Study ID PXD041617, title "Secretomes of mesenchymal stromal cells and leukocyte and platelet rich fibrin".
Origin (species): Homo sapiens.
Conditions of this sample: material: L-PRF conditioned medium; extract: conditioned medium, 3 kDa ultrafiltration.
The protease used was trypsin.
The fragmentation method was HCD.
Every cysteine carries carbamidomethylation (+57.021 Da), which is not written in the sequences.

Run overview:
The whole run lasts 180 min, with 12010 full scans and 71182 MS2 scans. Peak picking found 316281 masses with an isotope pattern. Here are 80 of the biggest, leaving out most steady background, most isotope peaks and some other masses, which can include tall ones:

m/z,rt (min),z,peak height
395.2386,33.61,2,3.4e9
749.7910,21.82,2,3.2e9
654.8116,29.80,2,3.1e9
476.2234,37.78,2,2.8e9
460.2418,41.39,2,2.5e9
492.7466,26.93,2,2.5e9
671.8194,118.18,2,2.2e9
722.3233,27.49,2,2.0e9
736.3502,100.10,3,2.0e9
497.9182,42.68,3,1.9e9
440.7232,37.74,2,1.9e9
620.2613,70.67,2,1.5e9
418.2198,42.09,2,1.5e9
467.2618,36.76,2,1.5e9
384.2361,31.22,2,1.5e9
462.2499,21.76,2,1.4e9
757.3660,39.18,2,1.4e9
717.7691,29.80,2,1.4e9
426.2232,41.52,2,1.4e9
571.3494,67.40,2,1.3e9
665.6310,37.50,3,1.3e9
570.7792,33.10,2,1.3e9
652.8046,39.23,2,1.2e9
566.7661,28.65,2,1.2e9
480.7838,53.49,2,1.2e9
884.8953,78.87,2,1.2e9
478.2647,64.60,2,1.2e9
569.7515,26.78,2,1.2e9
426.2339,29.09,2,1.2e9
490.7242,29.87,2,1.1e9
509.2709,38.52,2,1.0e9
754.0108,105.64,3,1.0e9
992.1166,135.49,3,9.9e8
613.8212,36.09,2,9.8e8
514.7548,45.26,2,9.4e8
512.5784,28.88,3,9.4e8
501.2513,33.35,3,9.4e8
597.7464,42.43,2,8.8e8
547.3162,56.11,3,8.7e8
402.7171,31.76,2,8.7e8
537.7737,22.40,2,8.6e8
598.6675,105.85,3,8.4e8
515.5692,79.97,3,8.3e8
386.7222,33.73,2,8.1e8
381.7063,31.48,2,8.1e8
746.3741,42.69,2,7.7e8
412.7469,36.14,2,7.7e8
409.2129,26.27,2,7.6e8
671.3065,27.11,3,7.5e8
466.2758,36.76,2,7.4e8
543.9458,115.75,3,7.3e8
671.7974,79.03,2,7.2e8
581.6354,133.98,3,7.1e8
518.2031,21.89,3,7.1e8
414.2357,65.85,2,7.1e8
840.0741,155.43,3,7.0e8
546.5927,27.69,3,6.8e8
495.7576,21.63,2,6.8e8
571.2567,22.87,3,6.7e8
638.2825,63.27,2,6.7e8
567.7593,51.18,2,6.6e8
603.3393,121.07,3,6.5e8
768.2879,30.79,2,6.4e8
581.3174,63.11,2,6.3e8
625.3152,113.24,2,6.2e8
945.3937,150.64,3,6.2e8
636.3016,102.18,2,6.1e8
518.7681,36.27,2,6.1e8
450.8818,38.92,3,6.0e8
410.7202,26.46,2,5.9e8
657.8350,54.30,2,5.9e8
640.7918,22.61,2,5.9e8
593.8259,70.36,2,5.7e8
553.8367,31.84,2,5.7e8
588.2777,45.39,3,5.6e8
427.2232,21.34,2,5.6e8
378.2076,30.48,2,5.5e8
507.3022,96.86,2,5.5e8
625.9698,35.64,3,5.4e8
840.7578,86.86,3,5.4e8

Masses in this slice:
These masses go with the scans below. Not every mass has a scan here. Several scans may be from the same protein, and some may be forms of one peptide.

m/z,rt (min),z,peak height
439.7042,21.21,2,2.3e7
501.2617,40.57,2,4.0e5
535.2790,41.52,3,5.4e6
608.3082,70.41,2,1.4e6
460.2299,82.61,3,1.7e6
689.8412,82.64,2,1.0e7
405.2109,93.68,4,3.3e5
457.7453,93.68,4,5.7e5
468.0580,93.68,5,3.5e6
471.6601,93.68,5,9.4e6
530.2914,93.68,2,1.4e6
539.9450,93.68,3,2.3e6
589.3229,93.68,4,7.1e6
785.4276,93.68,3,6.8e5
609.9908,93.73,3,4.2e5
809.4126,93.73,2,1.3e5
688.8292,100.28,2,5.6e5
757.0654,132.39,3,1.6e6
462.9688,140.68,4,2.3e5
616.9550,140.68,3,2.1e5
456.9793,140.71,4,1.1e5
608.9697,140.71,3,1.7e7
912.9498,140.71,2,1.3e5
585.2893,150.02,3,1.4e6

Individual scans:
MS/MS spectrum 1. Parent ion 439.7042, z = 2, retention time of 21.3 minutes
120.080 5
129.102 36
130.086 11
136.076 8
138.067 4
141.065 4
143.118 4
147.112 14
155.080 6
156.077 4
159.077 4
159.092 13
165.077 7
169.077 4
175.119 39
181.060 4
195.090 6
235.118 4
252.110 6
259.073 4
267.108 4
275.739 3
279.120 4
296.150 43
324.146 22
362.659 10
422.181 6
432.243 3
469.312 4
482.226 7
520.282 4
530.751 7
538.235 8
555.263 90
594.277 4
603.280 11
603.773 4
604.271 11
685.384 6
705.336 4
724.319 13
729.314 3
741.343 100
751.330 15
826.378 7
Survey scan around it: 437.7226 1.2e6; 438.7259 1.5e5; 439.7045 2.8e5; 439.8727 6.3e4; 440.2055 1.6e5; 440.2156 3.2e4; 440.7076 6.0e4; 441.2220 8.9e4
Assigned peaks: 741.34 is y6 | 555.26 is y5 | 296.15 is a2 | 175.12 is y1 | 324.15 is b2 | 159.09 is Imm-W | 724.32 is y6-NH3 | 362.66 is y6-NH3++ | 538.24 is y5-NH3 | 252.11 is int GGH | 279.12 is b5-H2O++ | 267.11 is int HE
Shortlist: {"HWGGHER": "more likely than not"}
Source protein: Histidine-rich glycoprotein (HRG, P04196), if the peptide is right

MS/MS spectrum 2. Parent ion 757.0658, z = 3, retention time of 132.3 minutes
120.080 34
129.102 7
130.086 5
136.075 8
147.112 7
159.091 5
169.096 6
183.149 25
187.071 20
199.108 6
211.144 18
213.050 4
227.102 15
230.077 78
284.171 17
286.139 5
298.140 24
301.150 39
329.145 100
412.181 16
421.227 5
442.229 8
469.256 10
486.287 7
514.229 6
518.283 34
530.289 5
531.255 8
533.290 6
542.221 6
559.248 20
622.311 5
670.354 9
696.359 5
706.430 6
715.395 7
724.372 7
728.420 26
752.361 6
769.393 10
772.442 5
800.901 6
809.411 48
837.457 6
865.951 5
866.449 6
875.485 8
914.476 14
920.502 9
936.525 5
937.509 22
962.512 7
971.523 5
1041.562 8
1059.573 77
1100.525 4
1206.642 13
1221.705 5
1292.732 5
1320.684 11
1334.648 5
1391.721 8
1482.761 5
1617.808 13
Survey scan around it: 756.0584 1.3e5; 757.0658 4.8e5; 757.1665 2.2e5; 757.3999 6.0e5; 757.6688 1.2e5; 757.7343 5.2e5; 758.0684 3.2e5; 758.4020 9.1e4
Assigned peaks: 329.15 is b3 | 230.08 is b2 | 1059.57 is y9 | 809.41 is y14++ | 301.15 is a3 | 120.08 is Imm-F | 518.28 is y4 | 728.42 is y6 | 183.15 is int LP-CO | 298.14 is int PEA | 559.25 is int PEANF | 211.14 is int LP | 284.17 is y2 | 412.18 is int PEAN | 227.10 is int PE | 914.48 is y16++ | 1206.64 is y10 | 1617.81 is y14 | 1320.68 is y11 | 875.49 is y7 | 1041.56 is y9-H2O | 442.23 is b4 | 1391.72 is y12 | 147.11 is y1 | 129.10 is y1-H2O | 962.51 is y8 | 800.90 is y14-NH3++ | 866.45 is y15++ iso1 | 199.11 is int PE-CO | 696.36 is y12++ | 865.95 is y15++ | 130.09 is y1-NH3 | 530.29 is y9++ | 421.23 is y3
Shortlist: {"[Carbamyl]-GEVLPLPEANFPSFPLPHHK": "more likely than not"}
Source protein: Histidine-rich glycoprotein (HRG, P04196), if the peptide is right

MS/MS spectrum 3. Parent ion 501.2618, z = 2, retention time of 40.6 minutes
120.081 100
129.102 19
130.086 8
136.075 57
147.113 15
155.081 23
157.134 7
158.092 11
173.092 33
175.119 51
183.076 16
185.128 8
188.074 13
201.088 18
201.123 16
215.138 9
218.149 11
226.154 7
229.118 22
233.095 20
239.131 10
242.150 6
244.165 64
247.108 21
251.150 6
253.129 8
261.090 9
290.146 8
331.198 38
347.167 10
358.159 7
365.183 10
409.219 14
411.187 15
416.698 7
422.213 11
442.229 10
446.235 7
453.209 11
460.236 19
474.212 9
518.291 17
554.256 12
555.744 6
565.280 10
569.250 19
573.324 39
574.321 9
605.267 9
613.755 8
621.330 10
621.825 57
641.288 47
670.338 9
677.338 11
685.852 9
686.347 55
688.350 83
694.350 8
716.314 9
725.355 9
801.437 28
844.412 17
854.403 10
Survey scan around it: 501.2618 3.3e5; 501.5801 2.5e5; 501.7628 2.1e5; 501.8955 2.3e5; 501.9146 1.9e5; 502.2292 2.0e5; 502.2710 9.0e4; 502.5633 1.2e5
Assigned peaks: 688.35 is y6 | 244.17 is y2 | 573.32 is y5 | 331.20 is y3 | 173.09 is a2 | 801.44 is y7 | 460.24 is y4 | 129.10 is y1-H2O | 201.09 is b2 | 183.08 is b2-H2O | 147.11 is y1 | 411.19 is b4-H2O | 442.23 is y4-H2O | 670.34 is y6-H2O | 130.09 is y1-NH3 | 226.15 is y2-H2O | 358.16 is int DLE
Shortlist: {"EALDLESPK": "almost certain"}
Source protein: Histidine-rich glycoprotein (HRG, P04196)

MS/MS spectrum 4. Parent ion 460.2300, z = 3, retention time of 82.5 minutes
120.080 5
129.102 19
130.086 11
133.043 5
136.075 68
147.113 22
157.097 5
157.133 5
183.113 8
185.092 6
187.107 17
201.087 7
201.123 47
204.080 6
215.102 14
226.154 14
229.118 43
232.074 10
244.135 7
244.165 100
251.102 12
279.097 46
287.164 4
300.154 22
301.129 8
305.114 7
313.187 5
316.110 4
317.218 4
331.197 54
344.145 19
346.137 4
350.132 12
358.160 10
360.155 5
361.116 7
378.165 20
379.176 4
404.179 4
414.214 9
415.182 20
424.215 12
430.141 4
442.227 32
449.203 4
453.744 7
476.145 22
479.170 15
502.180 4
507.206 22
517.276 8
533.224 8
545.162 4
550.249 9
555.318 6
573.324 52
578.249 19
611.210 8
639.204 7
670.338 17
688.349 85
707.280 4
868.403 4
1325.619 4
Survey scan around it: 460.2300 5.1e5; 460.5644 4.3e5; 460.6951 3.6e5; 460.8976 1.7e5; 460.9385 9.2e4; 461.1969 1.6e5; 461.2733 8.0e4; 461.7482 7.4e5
Relative to scan 3, this peptide measures about 377.16 Da heavier. Shared peaks include scan 3's y1, y2, y3, y5 and y6. Shifted by that mass: that scan's b2 to 578.25 (b5 here).
Assigned peaks: 244.17 is y2 | 688.35 is y6 | 136.08 is Imm-Y | 331.20 is y3 | 573.32 is y5 | 201.12 is int VE-CO | 279.10 is b2 | 229.12 is int VE | 442.23 is y4-H2O | 507.21 is b4 | 300.15 is int VEA | 147.11 is y1 | 378.17 is b3 | 415.18 is int DVEA | 344.15 is int DVE | 578.25 is b5 | 129.10 is y1-H2O | 187.11 is int DV-CO | 670.34 is y6-H2O | 215.10 is int DV | 226.15 is y2-H2O | 251.10 is a2 | 130.09 is y1-NH3 | 358.16 is int DLE | 550.25 is a5 | 201.09 is int EA | 555.32 is y5-H2O | 185.09 is int SP | 157.10 is y3-H2O++ | 360.16 is b3-H2O | 313.19 is y3-H2O | 287.16 is y5++
Shortlist: {"YDVEALDLESPK": "almost certain"}
Source protein: Histidine-rich glycoprotein (HRG, P04196)

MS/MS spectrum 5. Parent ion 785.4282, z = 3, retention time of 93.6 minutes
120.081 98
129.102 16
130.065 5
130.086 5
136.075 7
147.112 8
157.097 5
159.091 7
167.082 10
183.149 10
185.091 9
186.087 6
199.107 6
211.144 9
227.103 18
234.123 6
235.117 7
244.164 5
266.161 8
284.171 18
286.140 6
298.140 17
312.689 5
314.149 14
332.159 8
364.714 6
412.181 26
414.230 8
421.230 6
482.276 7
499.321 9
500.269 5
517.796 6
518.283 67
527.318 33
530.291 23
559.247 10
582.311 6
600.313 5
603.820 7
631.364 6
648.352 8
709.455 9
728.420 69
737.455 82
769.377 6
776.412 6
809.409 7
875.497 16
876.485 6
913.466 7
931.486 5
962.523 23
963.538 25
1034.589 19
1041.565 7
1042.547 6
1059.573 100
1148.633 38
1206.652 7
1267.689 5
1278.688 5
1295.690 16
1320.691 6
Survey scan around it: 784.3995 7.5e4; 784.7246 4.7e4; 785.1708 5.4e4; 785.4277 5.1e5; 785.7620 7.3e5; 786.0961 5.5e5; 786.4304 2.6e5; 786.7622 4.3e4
Assigned peaks: 1059.57 is y9 | 120.08 is Imm-F | 737.46 is b7 | 728.42 is y6 | 518.28 is y4 | 1148.63 is b11 | 527.32 is b5 | 412.18 is int PEAN | 963.54 is b9 | 962.52 is y8 | 530.29 is y9++ | 1034.59 is b10 | 284.17 is y2 | 227.10 is int PE | 298.14 is b3-NH3 | 875.50 is y7 | 1295.69 is b12 | 129.10 is y1-H2O | 314.15 is int FPS-H2O | 183.15 is int LP-CO | 167.08 is int PS-H2O | 559.25 is int PEANF | 499.32 is a5 | 211.14 is int LP | 185.09 is int PS | 709.46 is a7 | 648.35 is b12++ | 147.11 is y1 | 414.23 is b4 | 332.16 is int FPS | 266.16 is y2-H2O | 1041.57 is y9-H2O | 1206.65 is y10 | 809.41 is y14++ | 235.12 is int PH | 482.28 is b9++ | 603.82 is y10++ | 631.36 is y5 | 364.71 is y6++ | 199.11 is b4-NH3++ | 517.80 is b10++ | 1042.55 is y9-NH3 | 582.31 is int PLPHH | 1320.69 is y11 | 421.23 is y3 | 186.09 is int AN | 286.14 is int GEV | 130.09 is y1-NH3 | 1278.69 is b12-NH3 | 312.69 is b6++ | 500.27 is y4-H2O | 157.10 is int PS-CO
Shortlist: {"KGEVLPLPEANFPSFPLPHHK": "almost certain"}
Source protein: Histidine-rich glycoprotein (HRG, P04196)

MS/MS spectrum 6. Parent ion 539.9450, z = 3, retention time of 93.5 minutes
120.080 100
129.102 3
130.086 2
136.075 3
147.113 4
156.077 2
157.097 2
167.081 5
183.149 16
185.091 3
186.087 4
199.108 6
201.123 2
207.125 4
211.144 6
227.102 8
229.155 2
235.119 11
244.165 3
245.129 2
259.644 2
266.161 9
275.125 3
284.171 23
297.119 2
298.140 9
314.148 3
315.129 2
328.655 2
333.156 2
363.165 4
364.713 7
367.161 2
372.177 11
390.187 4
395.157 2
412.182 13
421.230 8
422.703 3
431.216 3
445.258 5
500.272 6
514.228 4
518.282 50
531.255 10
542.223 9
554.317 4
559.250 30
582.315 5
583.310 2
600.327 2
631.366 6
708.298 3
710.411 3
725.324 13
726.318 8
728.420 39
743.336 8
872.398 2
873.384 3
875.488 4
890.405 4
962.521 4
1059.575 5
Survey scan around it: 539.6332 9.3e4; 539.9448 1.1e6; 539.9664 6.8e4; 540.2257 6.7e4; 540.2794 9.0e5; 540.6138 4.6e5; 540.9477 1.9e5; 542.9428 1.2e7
Relative to scan 5, this peptide measures about 736.45 Da lighter. The two peak together, so the shorter may have broken off the longer in the ion source. Shared peaks include that scan's y3, y4, y5, y6, y6++, y7, y8 and y9. Moved by the same mass: that scan's b10 to 298.14 (b3 here), b11 to 412.18 (b4 here), b12 to 559.25 (b5 here).
Assigned peaks: 120.08 is Imm-F | 518.28 is y4 | 728.42 is y6 | 559.25 is b5 | 284.17 is y2 | 183.15 is int PL-CO | 412.18 is b4 | 725.32 is b7-H2O | 235.12 is int PH | 372.18 is int PHH | 531.26 is a5 | 542.22 is b5-NH3 | 266.16 is y2-H2O | 298.14 is b3 | 227.10 is b2 | 421.23 is y3 | 743.34 is b7 | 364.71 is y6++ | 500.27 is y4-H2O | 211.14 is int PL | 199.11 is a2 | 631.37 is y5 | 582.32 is int PLPHH | 167.08 is int PS-H2O | 445.26 is int PLPH | 1059.58 is y9 | 890.41 is b8 | 962.52 is y8 | 875.49 is y7 | 147.11 is y1 | 207.13 is int PH-CO | 186.09 is int AN | 129.10 is y1-H2O | 873.38 is b8-NH3 | 185.09 is int PS | 275.13 is int HH | 259.64 is y4++ | 130.09 is y1-NH3 | 395.16 is b4-NH3 | 245.13 is int FP | 333.16 is int ANF | 315.13 is int EAN | 157.10 is int PS-CO | 872.40 is b8-H2O | 297.12 is int EAN-H2O
Shortlist: {"PEANFPSFPLPHHK": "almost certain"}
Source protein: Histidine-rich glycoprotein (HRG, P04196)

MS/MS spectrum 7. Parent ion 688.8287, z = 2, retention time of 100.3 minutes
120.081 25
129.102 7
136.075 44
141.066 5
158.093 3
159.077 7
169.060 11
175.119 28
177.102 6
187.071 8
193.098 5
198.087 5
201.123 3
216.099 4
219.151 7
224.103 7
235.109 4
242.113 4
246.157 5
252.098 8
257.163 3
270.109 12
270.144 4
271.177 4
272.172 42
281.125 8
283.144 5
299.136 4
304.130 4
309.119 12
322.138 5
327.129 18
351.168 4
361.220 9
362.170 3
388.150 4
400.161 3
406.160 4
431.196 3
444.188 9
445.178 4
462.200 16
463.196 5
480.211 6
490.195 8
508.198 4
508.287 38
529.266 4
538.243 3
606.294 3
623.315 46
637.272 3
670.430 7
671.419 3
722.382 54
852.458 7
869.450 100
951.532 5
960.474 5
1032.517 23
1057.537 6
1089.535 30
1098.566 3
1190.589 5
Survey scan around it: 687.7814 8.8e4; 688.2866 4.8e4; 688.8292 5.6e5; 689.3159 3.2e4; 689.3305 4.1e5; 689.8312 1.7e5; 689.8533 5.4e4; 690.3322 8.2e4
Assigned peaks: 869.45 is y7 | 722.38 is y6 | 623.32 is y5 | 136.08 is Imm-Y | 508.29 is y4 | 1089.54 is y9 | 175.12 is y1 | 120.08 is Imm-F | 1032.52 is y8 | 327.13 is b4-H2O | 270.11 is b3-H2O | 169.06 is b2-H2O | 361.22 is y3 | 490.20 is b5-H2O | 187.07 is b2 | 159.08 is a2 | 480.21 is a5 | 322.14 is int TGY | 1190.59 is y10 | 198.09 is int GTG-H2O | 235.11 is int FS | 216.10 is int GTG | 508.20 is b5 | 304.13 is int TGY-H2O | 362.17 is int FVD | 158.09 is y1-NH3 | 257.16 is y2-NH3
Shortlist: {"EGTGYFVDFSVR": "almost certain"}
Source protein: Histidine-rich glycoprotein (HRG, P04196)

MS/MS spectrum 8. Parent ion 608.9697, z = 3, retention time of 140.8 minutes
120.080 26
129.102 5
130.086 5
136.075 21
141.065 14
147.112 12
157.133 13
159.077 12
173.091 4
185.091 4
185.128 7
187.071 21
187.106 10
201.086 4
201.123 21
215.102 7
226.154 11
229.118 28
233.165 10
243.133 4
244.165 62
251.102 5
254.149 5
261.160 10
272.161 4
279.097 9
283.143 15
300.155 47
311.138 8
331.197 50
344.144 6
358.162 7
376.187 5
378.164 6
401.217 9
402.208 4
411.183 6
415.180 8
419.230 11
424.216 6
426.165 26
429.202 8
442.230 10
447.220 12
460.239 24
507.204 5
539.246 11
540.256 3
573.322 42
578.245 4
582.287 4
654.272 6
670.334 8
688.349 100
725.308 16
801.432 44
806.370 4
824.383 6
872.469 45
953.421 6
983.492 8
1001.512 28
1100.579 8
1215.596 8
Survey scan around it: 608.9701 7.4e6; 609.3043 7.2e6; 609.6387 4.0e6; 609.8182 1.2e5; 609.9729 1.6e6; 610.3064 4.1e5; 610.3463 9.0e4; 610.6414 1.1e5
Relative to scan 4, the neutral mass is about 446.22 Da heavier. Shared peaks include that scan's y1, y2, y3, y5 and y6. Moved by the same mass: scan 4's b2 to 725.31 (b6 here), b3 to 824.38 (b7 here), b4 to 953.42 (b8 here).
Assigned peaks: 688.35 is y6 | 244.17 is y2 | 331.20 is y3 | 300.16 is b3 | 872.47 is y8 | 801.43 is y7 | 573.32 is y5 | 229.12 is int DL | 1001.51 is y9 | 120.08 is Imm-F | 426.17 is int FYD | 460.24 is y4 | 136.08 is Imm-Y | 201.12 is int DL-CO | 187.07 is b2 | 725.31 is b6 | 283.14 is int FY-CO | 157.13 is int AL-CO | 447.22 is b4 | 159.08 is a2 | 147.11 is y1 | 539.25 is int DLFY | 226.15 is y2-H2O | 419.23 is a4 | 442.23 is y4-H2O | 187.11 is int DV-CO | 261.16 is int LF | 233.17 is int LF-CO | 279.10 is int YD | 401.22 is y7++ | 415.18 is int DVEA | 670.33 is y6-H2O | 983.49 is y9-H2O | 1100.58 is y10 | 311.14 is int FY | 1215.60 is y11 | 215.10 is int DV | 358.16 is int DLE | 185.13 is int AL | 344.14 is int DVE | 953.42 is b8 | 824.38 is b7 | 378.16 is int YDV | 130.09 is y1-NH3 | 507.20 is int YDVE | 251.10 is int YD-CO | 376.19 is int DLF | 129.10 is y1-H2O | 806.37 is b7-H2O | 173.09 is int EA-CO | 185.09 is int SP | 272.16 is a3 | 201.09 is int EA | 243.13 is int LE
Shortlist: {"ADLFYDVEALDLESPK": "almost certain"}
Source protein: Histidine-rich glycoprotein (HRG, P04196)

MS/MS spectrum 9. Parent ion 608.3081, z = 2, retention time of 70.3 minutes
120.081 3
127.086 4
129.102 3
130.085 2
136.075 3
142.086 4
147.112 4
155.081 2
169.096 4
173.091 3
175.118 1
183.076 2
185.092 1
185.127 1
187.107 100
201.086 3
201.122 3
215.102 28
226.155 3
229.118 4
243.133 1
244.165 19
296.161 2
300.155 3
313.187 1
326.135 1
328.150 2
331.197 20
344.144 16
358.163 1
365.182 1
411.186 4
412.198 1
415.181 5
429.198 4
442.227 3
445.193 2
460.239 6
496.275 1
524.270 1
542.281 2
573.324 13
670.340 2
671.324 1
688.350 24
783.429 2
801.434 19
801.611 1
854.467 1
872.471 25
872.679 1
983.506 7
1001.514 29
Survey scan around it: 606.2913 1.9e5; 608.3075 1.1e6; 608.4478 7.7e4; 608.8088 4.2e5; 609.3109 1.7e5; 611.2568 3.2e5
Compared with scan 4, this peptide measures about 163.07 Da lighter. The peaks in common include scan 4's y1, y2, y3, y5 and y6. Moved by the same mass: that scan's b3 to 215.10 (b2 here), b4 to 344.14 (b3 here), b5 to 415.18 (b4 here).
Assigned peaks: 187.11 is a2 | 1001.51 is y9 | 215.10 is b2 | 872.47 is y8 | 688.35 is y6 | 331.20 is y3 | 801.43 is y7 | 244.17 is y2 | 344.14 is b3 | 573.32 is y5 | 983.51 is y9-H2O | 460.24 is y4 | 415.18 is b4 | 147.11 is y1 | 229.12 is int VE | 429.20 is int EALD | 442.23 is y4-H2O | 300.16 is int VEA | 129.10 is y1-H2O | 201.09 is int EA | 201.12 is int VE-CO | 173.09 is int EA-CO | 226.16 is y2-H2O | 783.43 is y7-H2O | 183.08 is int EA-H2O | 670.34 is y6-H2O | 445.19 is int DLES | 130.09 is y1-NH3 | 542.28 is y10-NH3++ | 671.32 is y6-NH3 | 854.47 is y8-H2O | 358.16 is int DLE | 326.14 is b3-H2O | 185.13 is int AL | 243.13 is int LE | 313.19 is y3-H2O | 185.09 is int SP
Shortlist: {"DVEALDLESPK": "almost certain"}
Source protein: Histidine-rich glycoprotein (HRG, P04196)

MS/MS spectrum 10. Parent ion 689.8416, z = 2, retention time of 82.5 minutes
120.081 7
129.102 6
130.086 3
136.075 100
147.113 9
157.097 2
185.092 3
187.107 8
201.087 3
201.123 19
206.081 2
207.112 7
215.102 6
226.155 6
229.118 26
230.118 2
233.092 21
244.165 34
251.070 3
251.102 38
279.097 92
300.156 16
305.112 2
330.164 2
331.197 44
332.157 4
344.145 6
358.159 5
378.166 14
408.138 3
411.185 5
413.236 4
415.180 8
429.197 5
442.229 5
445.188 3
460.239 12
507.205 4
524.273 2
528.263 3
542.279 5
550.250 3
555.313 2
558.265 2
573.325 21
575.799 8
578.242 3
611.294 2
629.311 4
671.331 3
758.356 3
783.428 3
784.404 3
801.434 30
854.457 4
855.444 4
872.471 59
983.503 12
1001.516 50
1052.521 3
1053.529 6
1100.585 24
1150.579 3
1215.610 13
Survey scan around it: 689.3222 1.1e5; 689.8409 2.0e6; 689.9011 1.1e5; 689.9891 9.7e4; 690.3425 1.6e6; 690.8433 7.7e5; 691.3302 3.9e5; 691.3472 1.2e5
Same neutral mass as scan 4, at another charge and at about the same time. Shared peaks include that scan's b2, b3, b4, b5, y1, y2, y3 and y5.
Assigned peaks: 136.08 is Imm-Y | 279.10 is b2 | 872.47 is y8 | 1001.52 is y9 | 331.20 is y3 | 251.10 is a2 | 244.17 is y2 | 801.43 is y7 | 229.12 is int VE | 1100.59 is y10 | 573.33 is y5 | 201.12 is int VE-CO | 300.16 is int VEA | 378.17 is b3 | 1215.61 is y11 | 983.50 is y9-H2O | 460.24 is y4 | 147.11 is y1 | 187.11 is int DV-CO | 415.18 is int DVEA | 226.16 is y2-H2O | 344.15 is int DVE | 129.10 is y1-H2O | 215.10 is int DV | 442.23 is y4-H2O | 358.16 is int DLE | 429.20 is int EALD | 542.28 is y10-NH3++ | 507.21 is b4 | 854.46 is y8-H2O | 855.44 is y8-NH3 | 413.24 is int VEAL | 784.40 is y7-NH3 | 578.24 is b5 | 671.33 is y6-NH3 | 783.43 is y7-H2O | 201.09 is int EA | 550.25 is a5 | 185.09 is int SP | 130.09 is y1-NH3 | 555.31 is y5-H2O | 330.16 is int LES | 157.10 is int SP-CO
Shortlist: {"YDVEALDLESPK": "almost certain"}
Source protein: Histidine-rich glycoprotein (HRG, P04196)

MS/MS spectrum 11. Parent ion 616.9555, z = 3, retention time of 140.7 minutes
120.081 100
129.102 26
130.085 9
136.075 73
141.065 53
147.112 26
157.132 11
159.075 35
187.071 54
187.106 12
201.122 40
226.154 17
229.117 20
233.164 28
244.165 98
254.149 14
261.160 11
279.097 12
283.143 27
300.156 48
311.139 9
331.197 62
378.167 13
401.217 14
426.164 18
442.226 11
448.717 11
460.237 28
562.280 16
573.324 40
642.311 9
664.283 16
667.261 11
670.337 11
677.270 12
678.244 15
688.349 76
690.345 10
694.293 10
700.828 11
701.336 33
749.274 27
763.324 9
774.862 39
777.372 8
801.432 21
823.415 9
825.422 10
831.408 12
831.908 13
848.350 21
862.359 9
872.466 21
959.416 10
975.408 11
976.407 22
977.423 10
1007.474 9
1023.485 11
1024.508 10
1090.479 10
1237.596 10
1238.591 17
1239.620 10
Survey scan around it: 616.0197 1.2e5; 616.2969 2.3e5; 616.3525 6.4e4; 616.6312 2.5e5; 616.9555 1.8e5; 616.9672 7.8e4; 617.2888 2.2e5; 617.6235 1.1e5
Against scan 8, the neutral mass is about 23.96 Da heavier. Shared peaks include that scan's y2, y3, y4, y5, y6, y7, y7++ and y8. Moved by the same mass: that scan's b6 to 749.27, b7 to 848.35.
Assigned peaks: 120.08 is Imm-F | 244.17 is y2 | 688.35 is y6 | 136.08 is Imm-Y | 331.20 is y3 | 187.07 is b2 | 300.16 is b3 | 201.12 is int DL-CO | 573.32 is y5 | 159.08 is a2 | 460.24 is y4 | 233.16 is int LF-CO | 749.27 is b6 | 283.14 is int FY-CO | 147.11 is y1 | 129.10 is y1-H2O | 848.35 is b7 | 872.47 is y8 | 801.43 is y7 | 229.12 is int DL | 226.15 is y2-H2O | 401.22 is y7++ | 831.91 is y14++ | 670.34 is y6-H2O | 261.16 is int LF | 442.23 is y4-H2O | 130.09 is y1-NH3 | 311.14 is int FY
Shortlist: {"ADLFYDVEALDLESPK with an aluminium ion in place of three protons (+23.958 Da); the site is not settled": "highly likely"}
Source protein: Histidine-rich glycoprotein (HRG, P04196)

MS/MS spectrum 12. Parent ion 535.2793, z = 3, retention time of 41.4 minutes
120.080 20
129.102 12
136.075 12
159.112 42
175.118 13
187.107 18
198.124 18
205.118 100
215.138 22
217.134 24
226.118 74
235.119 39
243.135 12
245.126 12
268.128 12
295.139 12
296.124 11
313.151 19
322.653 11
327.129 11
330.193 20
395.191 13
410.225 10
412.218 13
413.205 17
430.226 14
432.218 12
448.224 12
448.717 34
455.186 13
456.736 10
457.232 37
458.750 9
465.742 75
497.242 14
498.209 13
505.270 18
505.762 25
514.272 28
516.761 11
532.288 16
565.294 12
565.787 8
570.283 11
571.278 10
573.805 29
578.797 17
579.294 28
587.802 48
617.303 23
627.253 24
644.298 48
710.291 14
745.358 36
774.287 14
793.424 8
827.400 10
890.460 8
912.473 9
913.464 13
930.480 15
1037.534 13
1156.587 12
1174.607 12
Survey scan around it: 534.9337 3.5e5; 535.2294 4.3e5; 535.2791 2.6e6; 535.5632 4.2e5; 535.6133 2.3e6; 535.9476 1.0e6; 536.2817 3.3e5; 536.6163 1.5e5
Assigned peaks: 205.12 is y2 | 465.74 is b8++ | 226.12 is int QP | 587.80 is b10++ | 235.12 is b2 | 457.23 is b8-NH3++ | 579.29 is b10-NH3++ | 514.27 is b9++ | 505.76 is b9-NH3++ | 217.13 is int PF-CO | 330.19 is b3-H2O | 120.08 is Imm-F | 313.15 is int PQS | 505.27 is b9-H2O++ | 187.11 is y2-H2O | 198.12 is int QP-CO | 413.21 is y4-NH3 | 578.80 is b10-H2O++ | 930.48 is b8 | 430.23 is y4 | 455.19 is int PDNQ | 412.22 is y4-H2O | 1174.61 is b10 | 295.14 is int PQS-H2O | 1156.59 is b10-H2O | 245.13 is int PF | 327.13 is int PDN | 456.74 is b8-H2O++ | 912.47 is b8-H2O
Shortlist: {"HPLKPDNQPFPQSV": "more likely than not"}
Source protein: Histidine-rich glycoprotein (HRG, P04196), if the peptide is right

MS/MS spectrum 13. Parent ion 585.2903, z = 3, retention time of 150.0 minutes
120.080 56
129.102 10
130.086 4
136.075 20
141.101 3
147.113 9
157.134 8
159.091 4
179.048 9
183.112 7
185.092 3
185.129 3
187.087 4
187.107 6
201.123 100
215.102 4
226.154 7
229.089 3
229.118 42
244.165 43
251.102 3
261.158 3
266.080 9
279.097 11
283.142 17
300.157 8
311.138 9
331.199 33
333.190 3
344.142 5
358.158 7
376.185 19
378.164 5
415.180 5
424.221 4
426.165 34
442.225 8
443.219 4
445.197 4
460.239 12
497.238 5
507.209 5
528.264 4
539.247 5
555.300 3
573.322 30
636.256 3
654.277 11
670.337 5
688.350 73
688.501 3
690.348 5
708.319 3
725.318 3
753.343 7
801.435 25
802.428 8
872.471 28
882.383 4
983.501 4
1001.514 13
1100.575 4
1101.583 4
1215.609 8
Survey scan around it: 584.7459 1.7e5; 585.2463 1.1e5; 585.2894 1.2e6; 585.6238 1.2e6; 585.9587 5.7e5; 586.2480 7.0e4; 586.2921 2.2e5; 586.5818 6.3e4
Compared with scan 8, this peptide measures about 71.04 Da lighter. Recurring here: that scan's y4, y5, y6, y7, y8, y9, y10 and y11. Shifted by that mass: scan 8's b3 to 229.12 (b2 here), b4 to 376.19 (b3 here), b6 to 654.28 (b5 here), b7 to 753.34 (b6 here), b8 to 882.38 (b7 here).
Assigned peaks: 201.12 is a2 | 688.35 is y6 | 120.08 is Imm-F | 244.17 is y2 | 229.12 is b2 | 426.17 is int FYD | 331.20 is y3 | 573.32 is y5 | 872.47 is y8 | 801.44 is y7 | 136.08 is Imm-Y | 376.19 is b3 | 283.14 is int FY-CO | 1001.51 is y9 | 460.24 is y4 | 654.28 is b5 | 279.10 is int YD | 129.10 is y1-H2O | 147.11 is y1 | 311.14 is int FY | 300.16 is int VEA | 157.13 is int AL-CO | 1215.61 is y11 | 442.23 is y4-H2O | 226.15 is y2-H2O | 358.16 is int DLE | 753.34 is b6 | 187.11 is int DV-CO | 670.34 is y6-H2O | 415.18 is int DVEA | 344.14 is int DVE | 539.25 is b4 | 507.21 is int YDVE | 378.16 is int YDV | 983.50 is y9-H2O | 215.10 is int DV | 1101.58 is y10 iso1 | 130.09 is y1-NH3 | 1100.58 is y10 | 424.22 is int LFY | 882.38 is b7 | 251.10 is int YD-CO | 185.13 is int AL | 261.16 is int LF | 185.09 is int SP
Shortlist: {"DLFYDVEALDLESPK": "almost certain"}
Source protein: Histidine-rich glycoprotein (HRG, P04196)

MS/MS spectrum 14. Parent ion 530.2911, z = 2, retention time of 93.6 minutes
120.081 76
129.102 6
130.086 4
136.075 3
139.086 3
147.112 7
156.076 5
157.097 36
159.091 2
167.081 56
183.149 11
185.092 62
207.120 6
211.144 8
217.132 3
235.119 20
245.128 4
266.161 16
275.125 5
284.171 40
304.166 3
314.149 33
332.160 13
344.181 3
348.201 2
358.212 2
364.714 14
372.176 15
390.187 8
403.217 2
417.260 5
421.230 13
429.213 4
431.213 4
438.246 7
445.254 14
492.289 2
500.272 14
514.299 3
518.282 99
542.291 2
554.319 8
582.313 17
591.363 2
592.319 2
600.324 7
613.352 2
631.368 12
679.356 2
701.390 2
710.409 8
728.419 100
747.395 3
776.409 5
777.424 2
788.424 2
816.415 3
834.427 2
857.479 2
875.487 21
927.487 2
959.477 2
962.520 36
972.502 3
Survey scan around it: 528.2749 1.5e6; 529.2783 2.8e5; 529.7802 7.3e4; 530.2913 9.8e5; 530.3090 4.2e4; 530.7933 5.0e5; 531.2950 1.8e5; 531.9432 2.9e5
Relative to scan 6, this peptide measures about 558.25 Da lighter. The two peak together, so the shorter may have broken off the longer in the ion source. The peaks in common include that scan's y2, y3, y4, y5, y6, y6++, y7 and y8. Shifted by that mass: scan 6's b7 to 185.09 (b2 here), b8 to 332.16 (b3 here).
Assigned peaks: 728.42 is y6 | 518.28 is y4 | 120.08 is Imm-F | 185.09 is b2 | 167.08 is b2-H2O | 284.17 is y2 | 157.10 is a2 | 962.52 is y8 | 314.15 is b3-H2O | 875.49 is y7 | 235.12 is int PH | 582.31 is int PLPHH | 266.16 is y2-H2O | 372.18 is int PHH | 500.27 is y4-H2O | 445.25 is int PLPH | 364.71 is y6++ | 332.16 is b3 | 421.23 is y3 | 631.37 is y5 | 183.15 is int PL-CO | 211.14 is int PL | 438.25 is y7++ | 147.11 is y1 | 129.10 is y1-H2O | 275.13 is int HH | 776.41 is b7 | 130.09 is y1-NH3 | 245.13 is int FP | 429.21 is b4 | 514.30 is a5 | 217.13 is int FP-CO | 304.17 is a3 | 542.29 is b5 | 348.20 is int LPH | 403.22 is y3-H2O | 358.21 is int FPL
Shortlist: {"PSFPLPHHK": "almost certain"}
Source protein: Histidine-rich glycoprotein (HRG, P04196)

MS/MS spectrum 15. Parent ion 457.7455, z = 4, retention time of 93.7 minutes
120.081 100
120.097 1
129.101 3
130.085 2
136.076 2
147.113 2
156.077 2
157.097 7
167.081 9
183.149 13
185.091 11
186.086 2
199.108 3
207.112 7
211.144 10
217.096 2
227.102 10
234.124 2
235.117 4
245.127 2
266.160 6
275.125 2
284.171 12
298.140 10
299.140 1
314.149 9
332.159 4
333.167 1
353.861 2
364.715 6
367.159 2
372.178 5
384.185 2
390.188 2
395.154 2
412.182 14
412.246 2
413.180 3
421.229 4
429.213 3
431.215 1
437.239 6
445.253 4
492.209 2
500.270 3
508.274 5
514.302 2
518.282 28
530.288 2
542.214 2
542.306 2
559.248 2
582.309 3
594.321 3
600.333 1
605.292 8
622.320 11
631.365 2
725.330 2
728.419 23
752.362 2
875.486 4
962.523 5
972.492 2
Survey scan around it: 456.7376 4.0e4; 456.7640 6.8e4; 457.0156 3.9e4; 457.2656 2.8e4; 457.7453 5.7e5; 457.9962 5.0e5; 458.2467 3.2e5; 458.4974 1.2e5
Against scan 6, this peptide measures about 210.14 Da heavier. The two peak together, so the shorter may have broken off the longer in the ion source. Recurring here: scan 6's y2, y3, y4, y5, y6, y6++, y7 and y8. Shifted by that mass: that scan's b2 to 437.24 (b4 here), b3 to 508.27 (b5 here), b4 to 622.32 (b6 here).
Assigned peaks: 120.08 is Imm-F | 518.28 is y4 | 728.42 is y6 | 412.18 is int PEAN | 183.15 is a2 | 284.17 is y2 | 185.09 is int PS | 622.32 is b6 | 227.10 is int PE | 298.14 is int PEA | 211.14 is b2 | 167.08 is int PS-H2O | 314.15 is int FPS-H2O | 605.29 is b6-NH3 | 157.10 is int PS-CO | 364.72 is y6++ | 437.24 is b4 | 266.16 is y2-H2O | 508.27 is b5 | 962.52 is y8 | 372.18 is int PHH | 235.12 is int PH | 421.23 is y3 | 332.16 is int FPS | 445.25 is int PLPH | 875.49 is y7 | 429.21 is int PSFP | 500.27 is y4-H2O | 129.10 is y1-H2O | 199.11 is int PE-CO | 594.32 is a6 | 582.31 is int PLPHH | 530.29 is y9++ | 631.37 is y5 | 147.11 is y1 | 559.25 is int PEANF | 275.13 is int HH | 245.13 is int FP | 353.86 is y9+++ | 130.09 is y1-NH3 | 752.36 is b7-NH3 | 186.09 is int AN
Shortlist: {"PLPEANFPSFPLPHHK": "almost certain"}
Source protein: Histidine-rich glycoprotein (HRG, P04196)

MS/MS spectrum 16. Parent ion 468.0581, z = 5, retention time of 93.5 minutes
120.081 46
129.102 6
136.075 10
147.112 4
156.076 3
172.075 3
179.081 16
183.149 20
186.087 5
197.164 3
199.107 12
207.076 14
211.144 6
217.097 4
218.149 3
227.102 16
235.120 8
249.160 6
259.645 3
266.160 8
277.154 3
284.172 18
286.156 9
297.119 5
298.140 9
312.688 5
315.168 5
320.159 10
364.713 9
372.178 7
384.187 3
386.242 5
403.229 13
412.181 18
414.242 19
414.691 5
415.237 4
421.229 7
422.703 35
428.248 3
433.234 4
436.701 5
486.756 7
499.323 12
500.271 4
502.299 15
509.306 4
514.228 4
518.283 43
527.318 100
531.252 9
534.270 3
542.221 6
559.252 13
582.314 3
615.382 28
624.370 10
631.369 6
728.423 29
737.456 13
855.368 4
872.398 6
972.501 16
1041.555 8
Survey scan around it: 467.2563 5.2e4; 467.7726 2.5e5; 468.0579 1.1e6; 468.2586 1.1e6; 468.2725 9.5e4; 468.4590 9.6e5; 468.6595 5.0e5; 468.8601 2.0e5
Compared with scan 5, this peptide measures about 18.01 Da lighter. Recurring here: scan 5's b7, y1, y2, y3, y4, y5, y6 and y6++. Moved by the same mass: scan 5's y9 to 1041.56.
Assigned peaks: 527.32 is b5 | 120.08 is Imm-F | 518.28 is y4 | 728.42 is y6 | 183.15 is int LP-CO | 412.18 is int PEAN | 284.17 is y2 | 227.10 is int PE | 737.46 is b7 | 559.25 is int PEANF | 499.32 is a5 | 199.11 is b4-NH3++ | 624.37 is b6 | 298.14 is b3-NH3 | 364.71 is y6++ | 1041.56 is y9 | 235.12 is int PH | 266.16 is y2-H2O | 372.18 is int PHH | 421.23 is y3 | 129.10 is y1-H2O | 211.14 is int LP | 631.37 is y5 | 315.17 is b3 | 312.69 is b6++ | 186.09 is int AN | 217.10 is int S[Dehydrated]F | 147.11 is y1 | 500.27 is y4-H2O | 509.31 is b5-H2O | 582.31 is int PLPHH | 259.65 is y4++
Shortlist: {"KGEVLPLPEANFPS[Dehydrated]FPLPHHK": "more likely than not", "KGEVLPLPE[Dehydrated]ANFPSFPLPHHK": "less likely"}
Positional isomers that this scan does not fully resolve.
Source protein: Histidine-rich glycoprotein (HRG, P04196)

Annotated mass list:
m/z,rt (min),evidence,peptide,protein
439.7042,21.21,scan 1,HWGGHER (uncertain),"HRG, if the peptide is right"
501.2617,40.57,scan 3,EALDLESPK,HRG
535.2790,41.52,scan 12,HPLKPDNQPFPQSV (uncertain),"HRG, if the peptide is right"
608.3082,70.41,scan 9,DVEALDLESPK,HRG
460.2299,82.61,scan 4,YDVEALDLESPK,HRG
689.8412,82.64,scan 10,YDVEALDLESPK,HRG
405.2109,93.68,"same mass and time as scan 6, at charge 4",PEANFPSFPLPHHK,HRG
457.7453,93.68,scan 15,PLPEANFPSFPLPHHK,HRG
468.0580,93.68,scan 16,KGEVLPLPEANFPS[Dehydrated]FPLPHHK (site uncertain),HRG
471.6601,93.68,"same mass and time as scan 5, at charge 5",KGEVLPLPEANFPSFPLPHHK,HRG
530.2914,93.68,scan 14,PSFPLPHHK,HRG
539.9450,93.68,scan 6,PEANFPSFPLPHHK,HRG
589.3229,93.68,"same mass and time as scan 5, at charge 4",KGEVLPLPEANFPSFPLPHHK,HRG
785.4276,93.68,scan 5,KGEVLPLPEANFPSFPLPHHK,HRG
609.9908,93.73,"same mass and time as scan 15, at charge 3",PLPEANFPSFPLPHHK,HRG
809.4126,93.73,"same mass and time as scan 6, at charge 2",PEANFPSFPLPHHK,HRG
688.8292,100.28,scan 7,EGTGYFVDFSVR,HRG
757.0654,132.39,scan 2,[Carbamyl]-GEVLPLPEANFPSFPLPHHK (uncertain),"HRG, if the peptide is right"
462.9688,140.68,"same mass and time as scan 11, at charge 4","ADLFYDVEALDLESPK plus an aluminium ion in place of three protons (+23.958 Da), site not determined",HRG
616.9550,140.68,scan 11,"ADLFYDVEALDLESPK, carrying an aluminium ion in place of three protons (+23.958 Da) at an undetermined site",HRG
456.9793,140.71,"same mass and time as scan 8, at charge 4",ADLFYDVEALDLESPK,HRG
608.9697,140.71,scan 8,ADLFYDVEALDLESPK,HRG
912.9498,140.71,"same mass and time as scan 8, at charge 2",ADLFYDVEALDLESPK,HRG
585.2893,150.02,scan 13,DLFYDVEALDLESPK,HRG

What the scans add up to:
- Scans 3, 4, 5, 6, 7, 8, 9, 10, 11, 13, 14, 15 and 16: 10 peptides of Histidine-rich glycoprotein (HRG, P04196). These scans cover residues 190-201, 220-235 and 466-486 of its 525 residues. Scans 1, 2 and 12 may belong here too.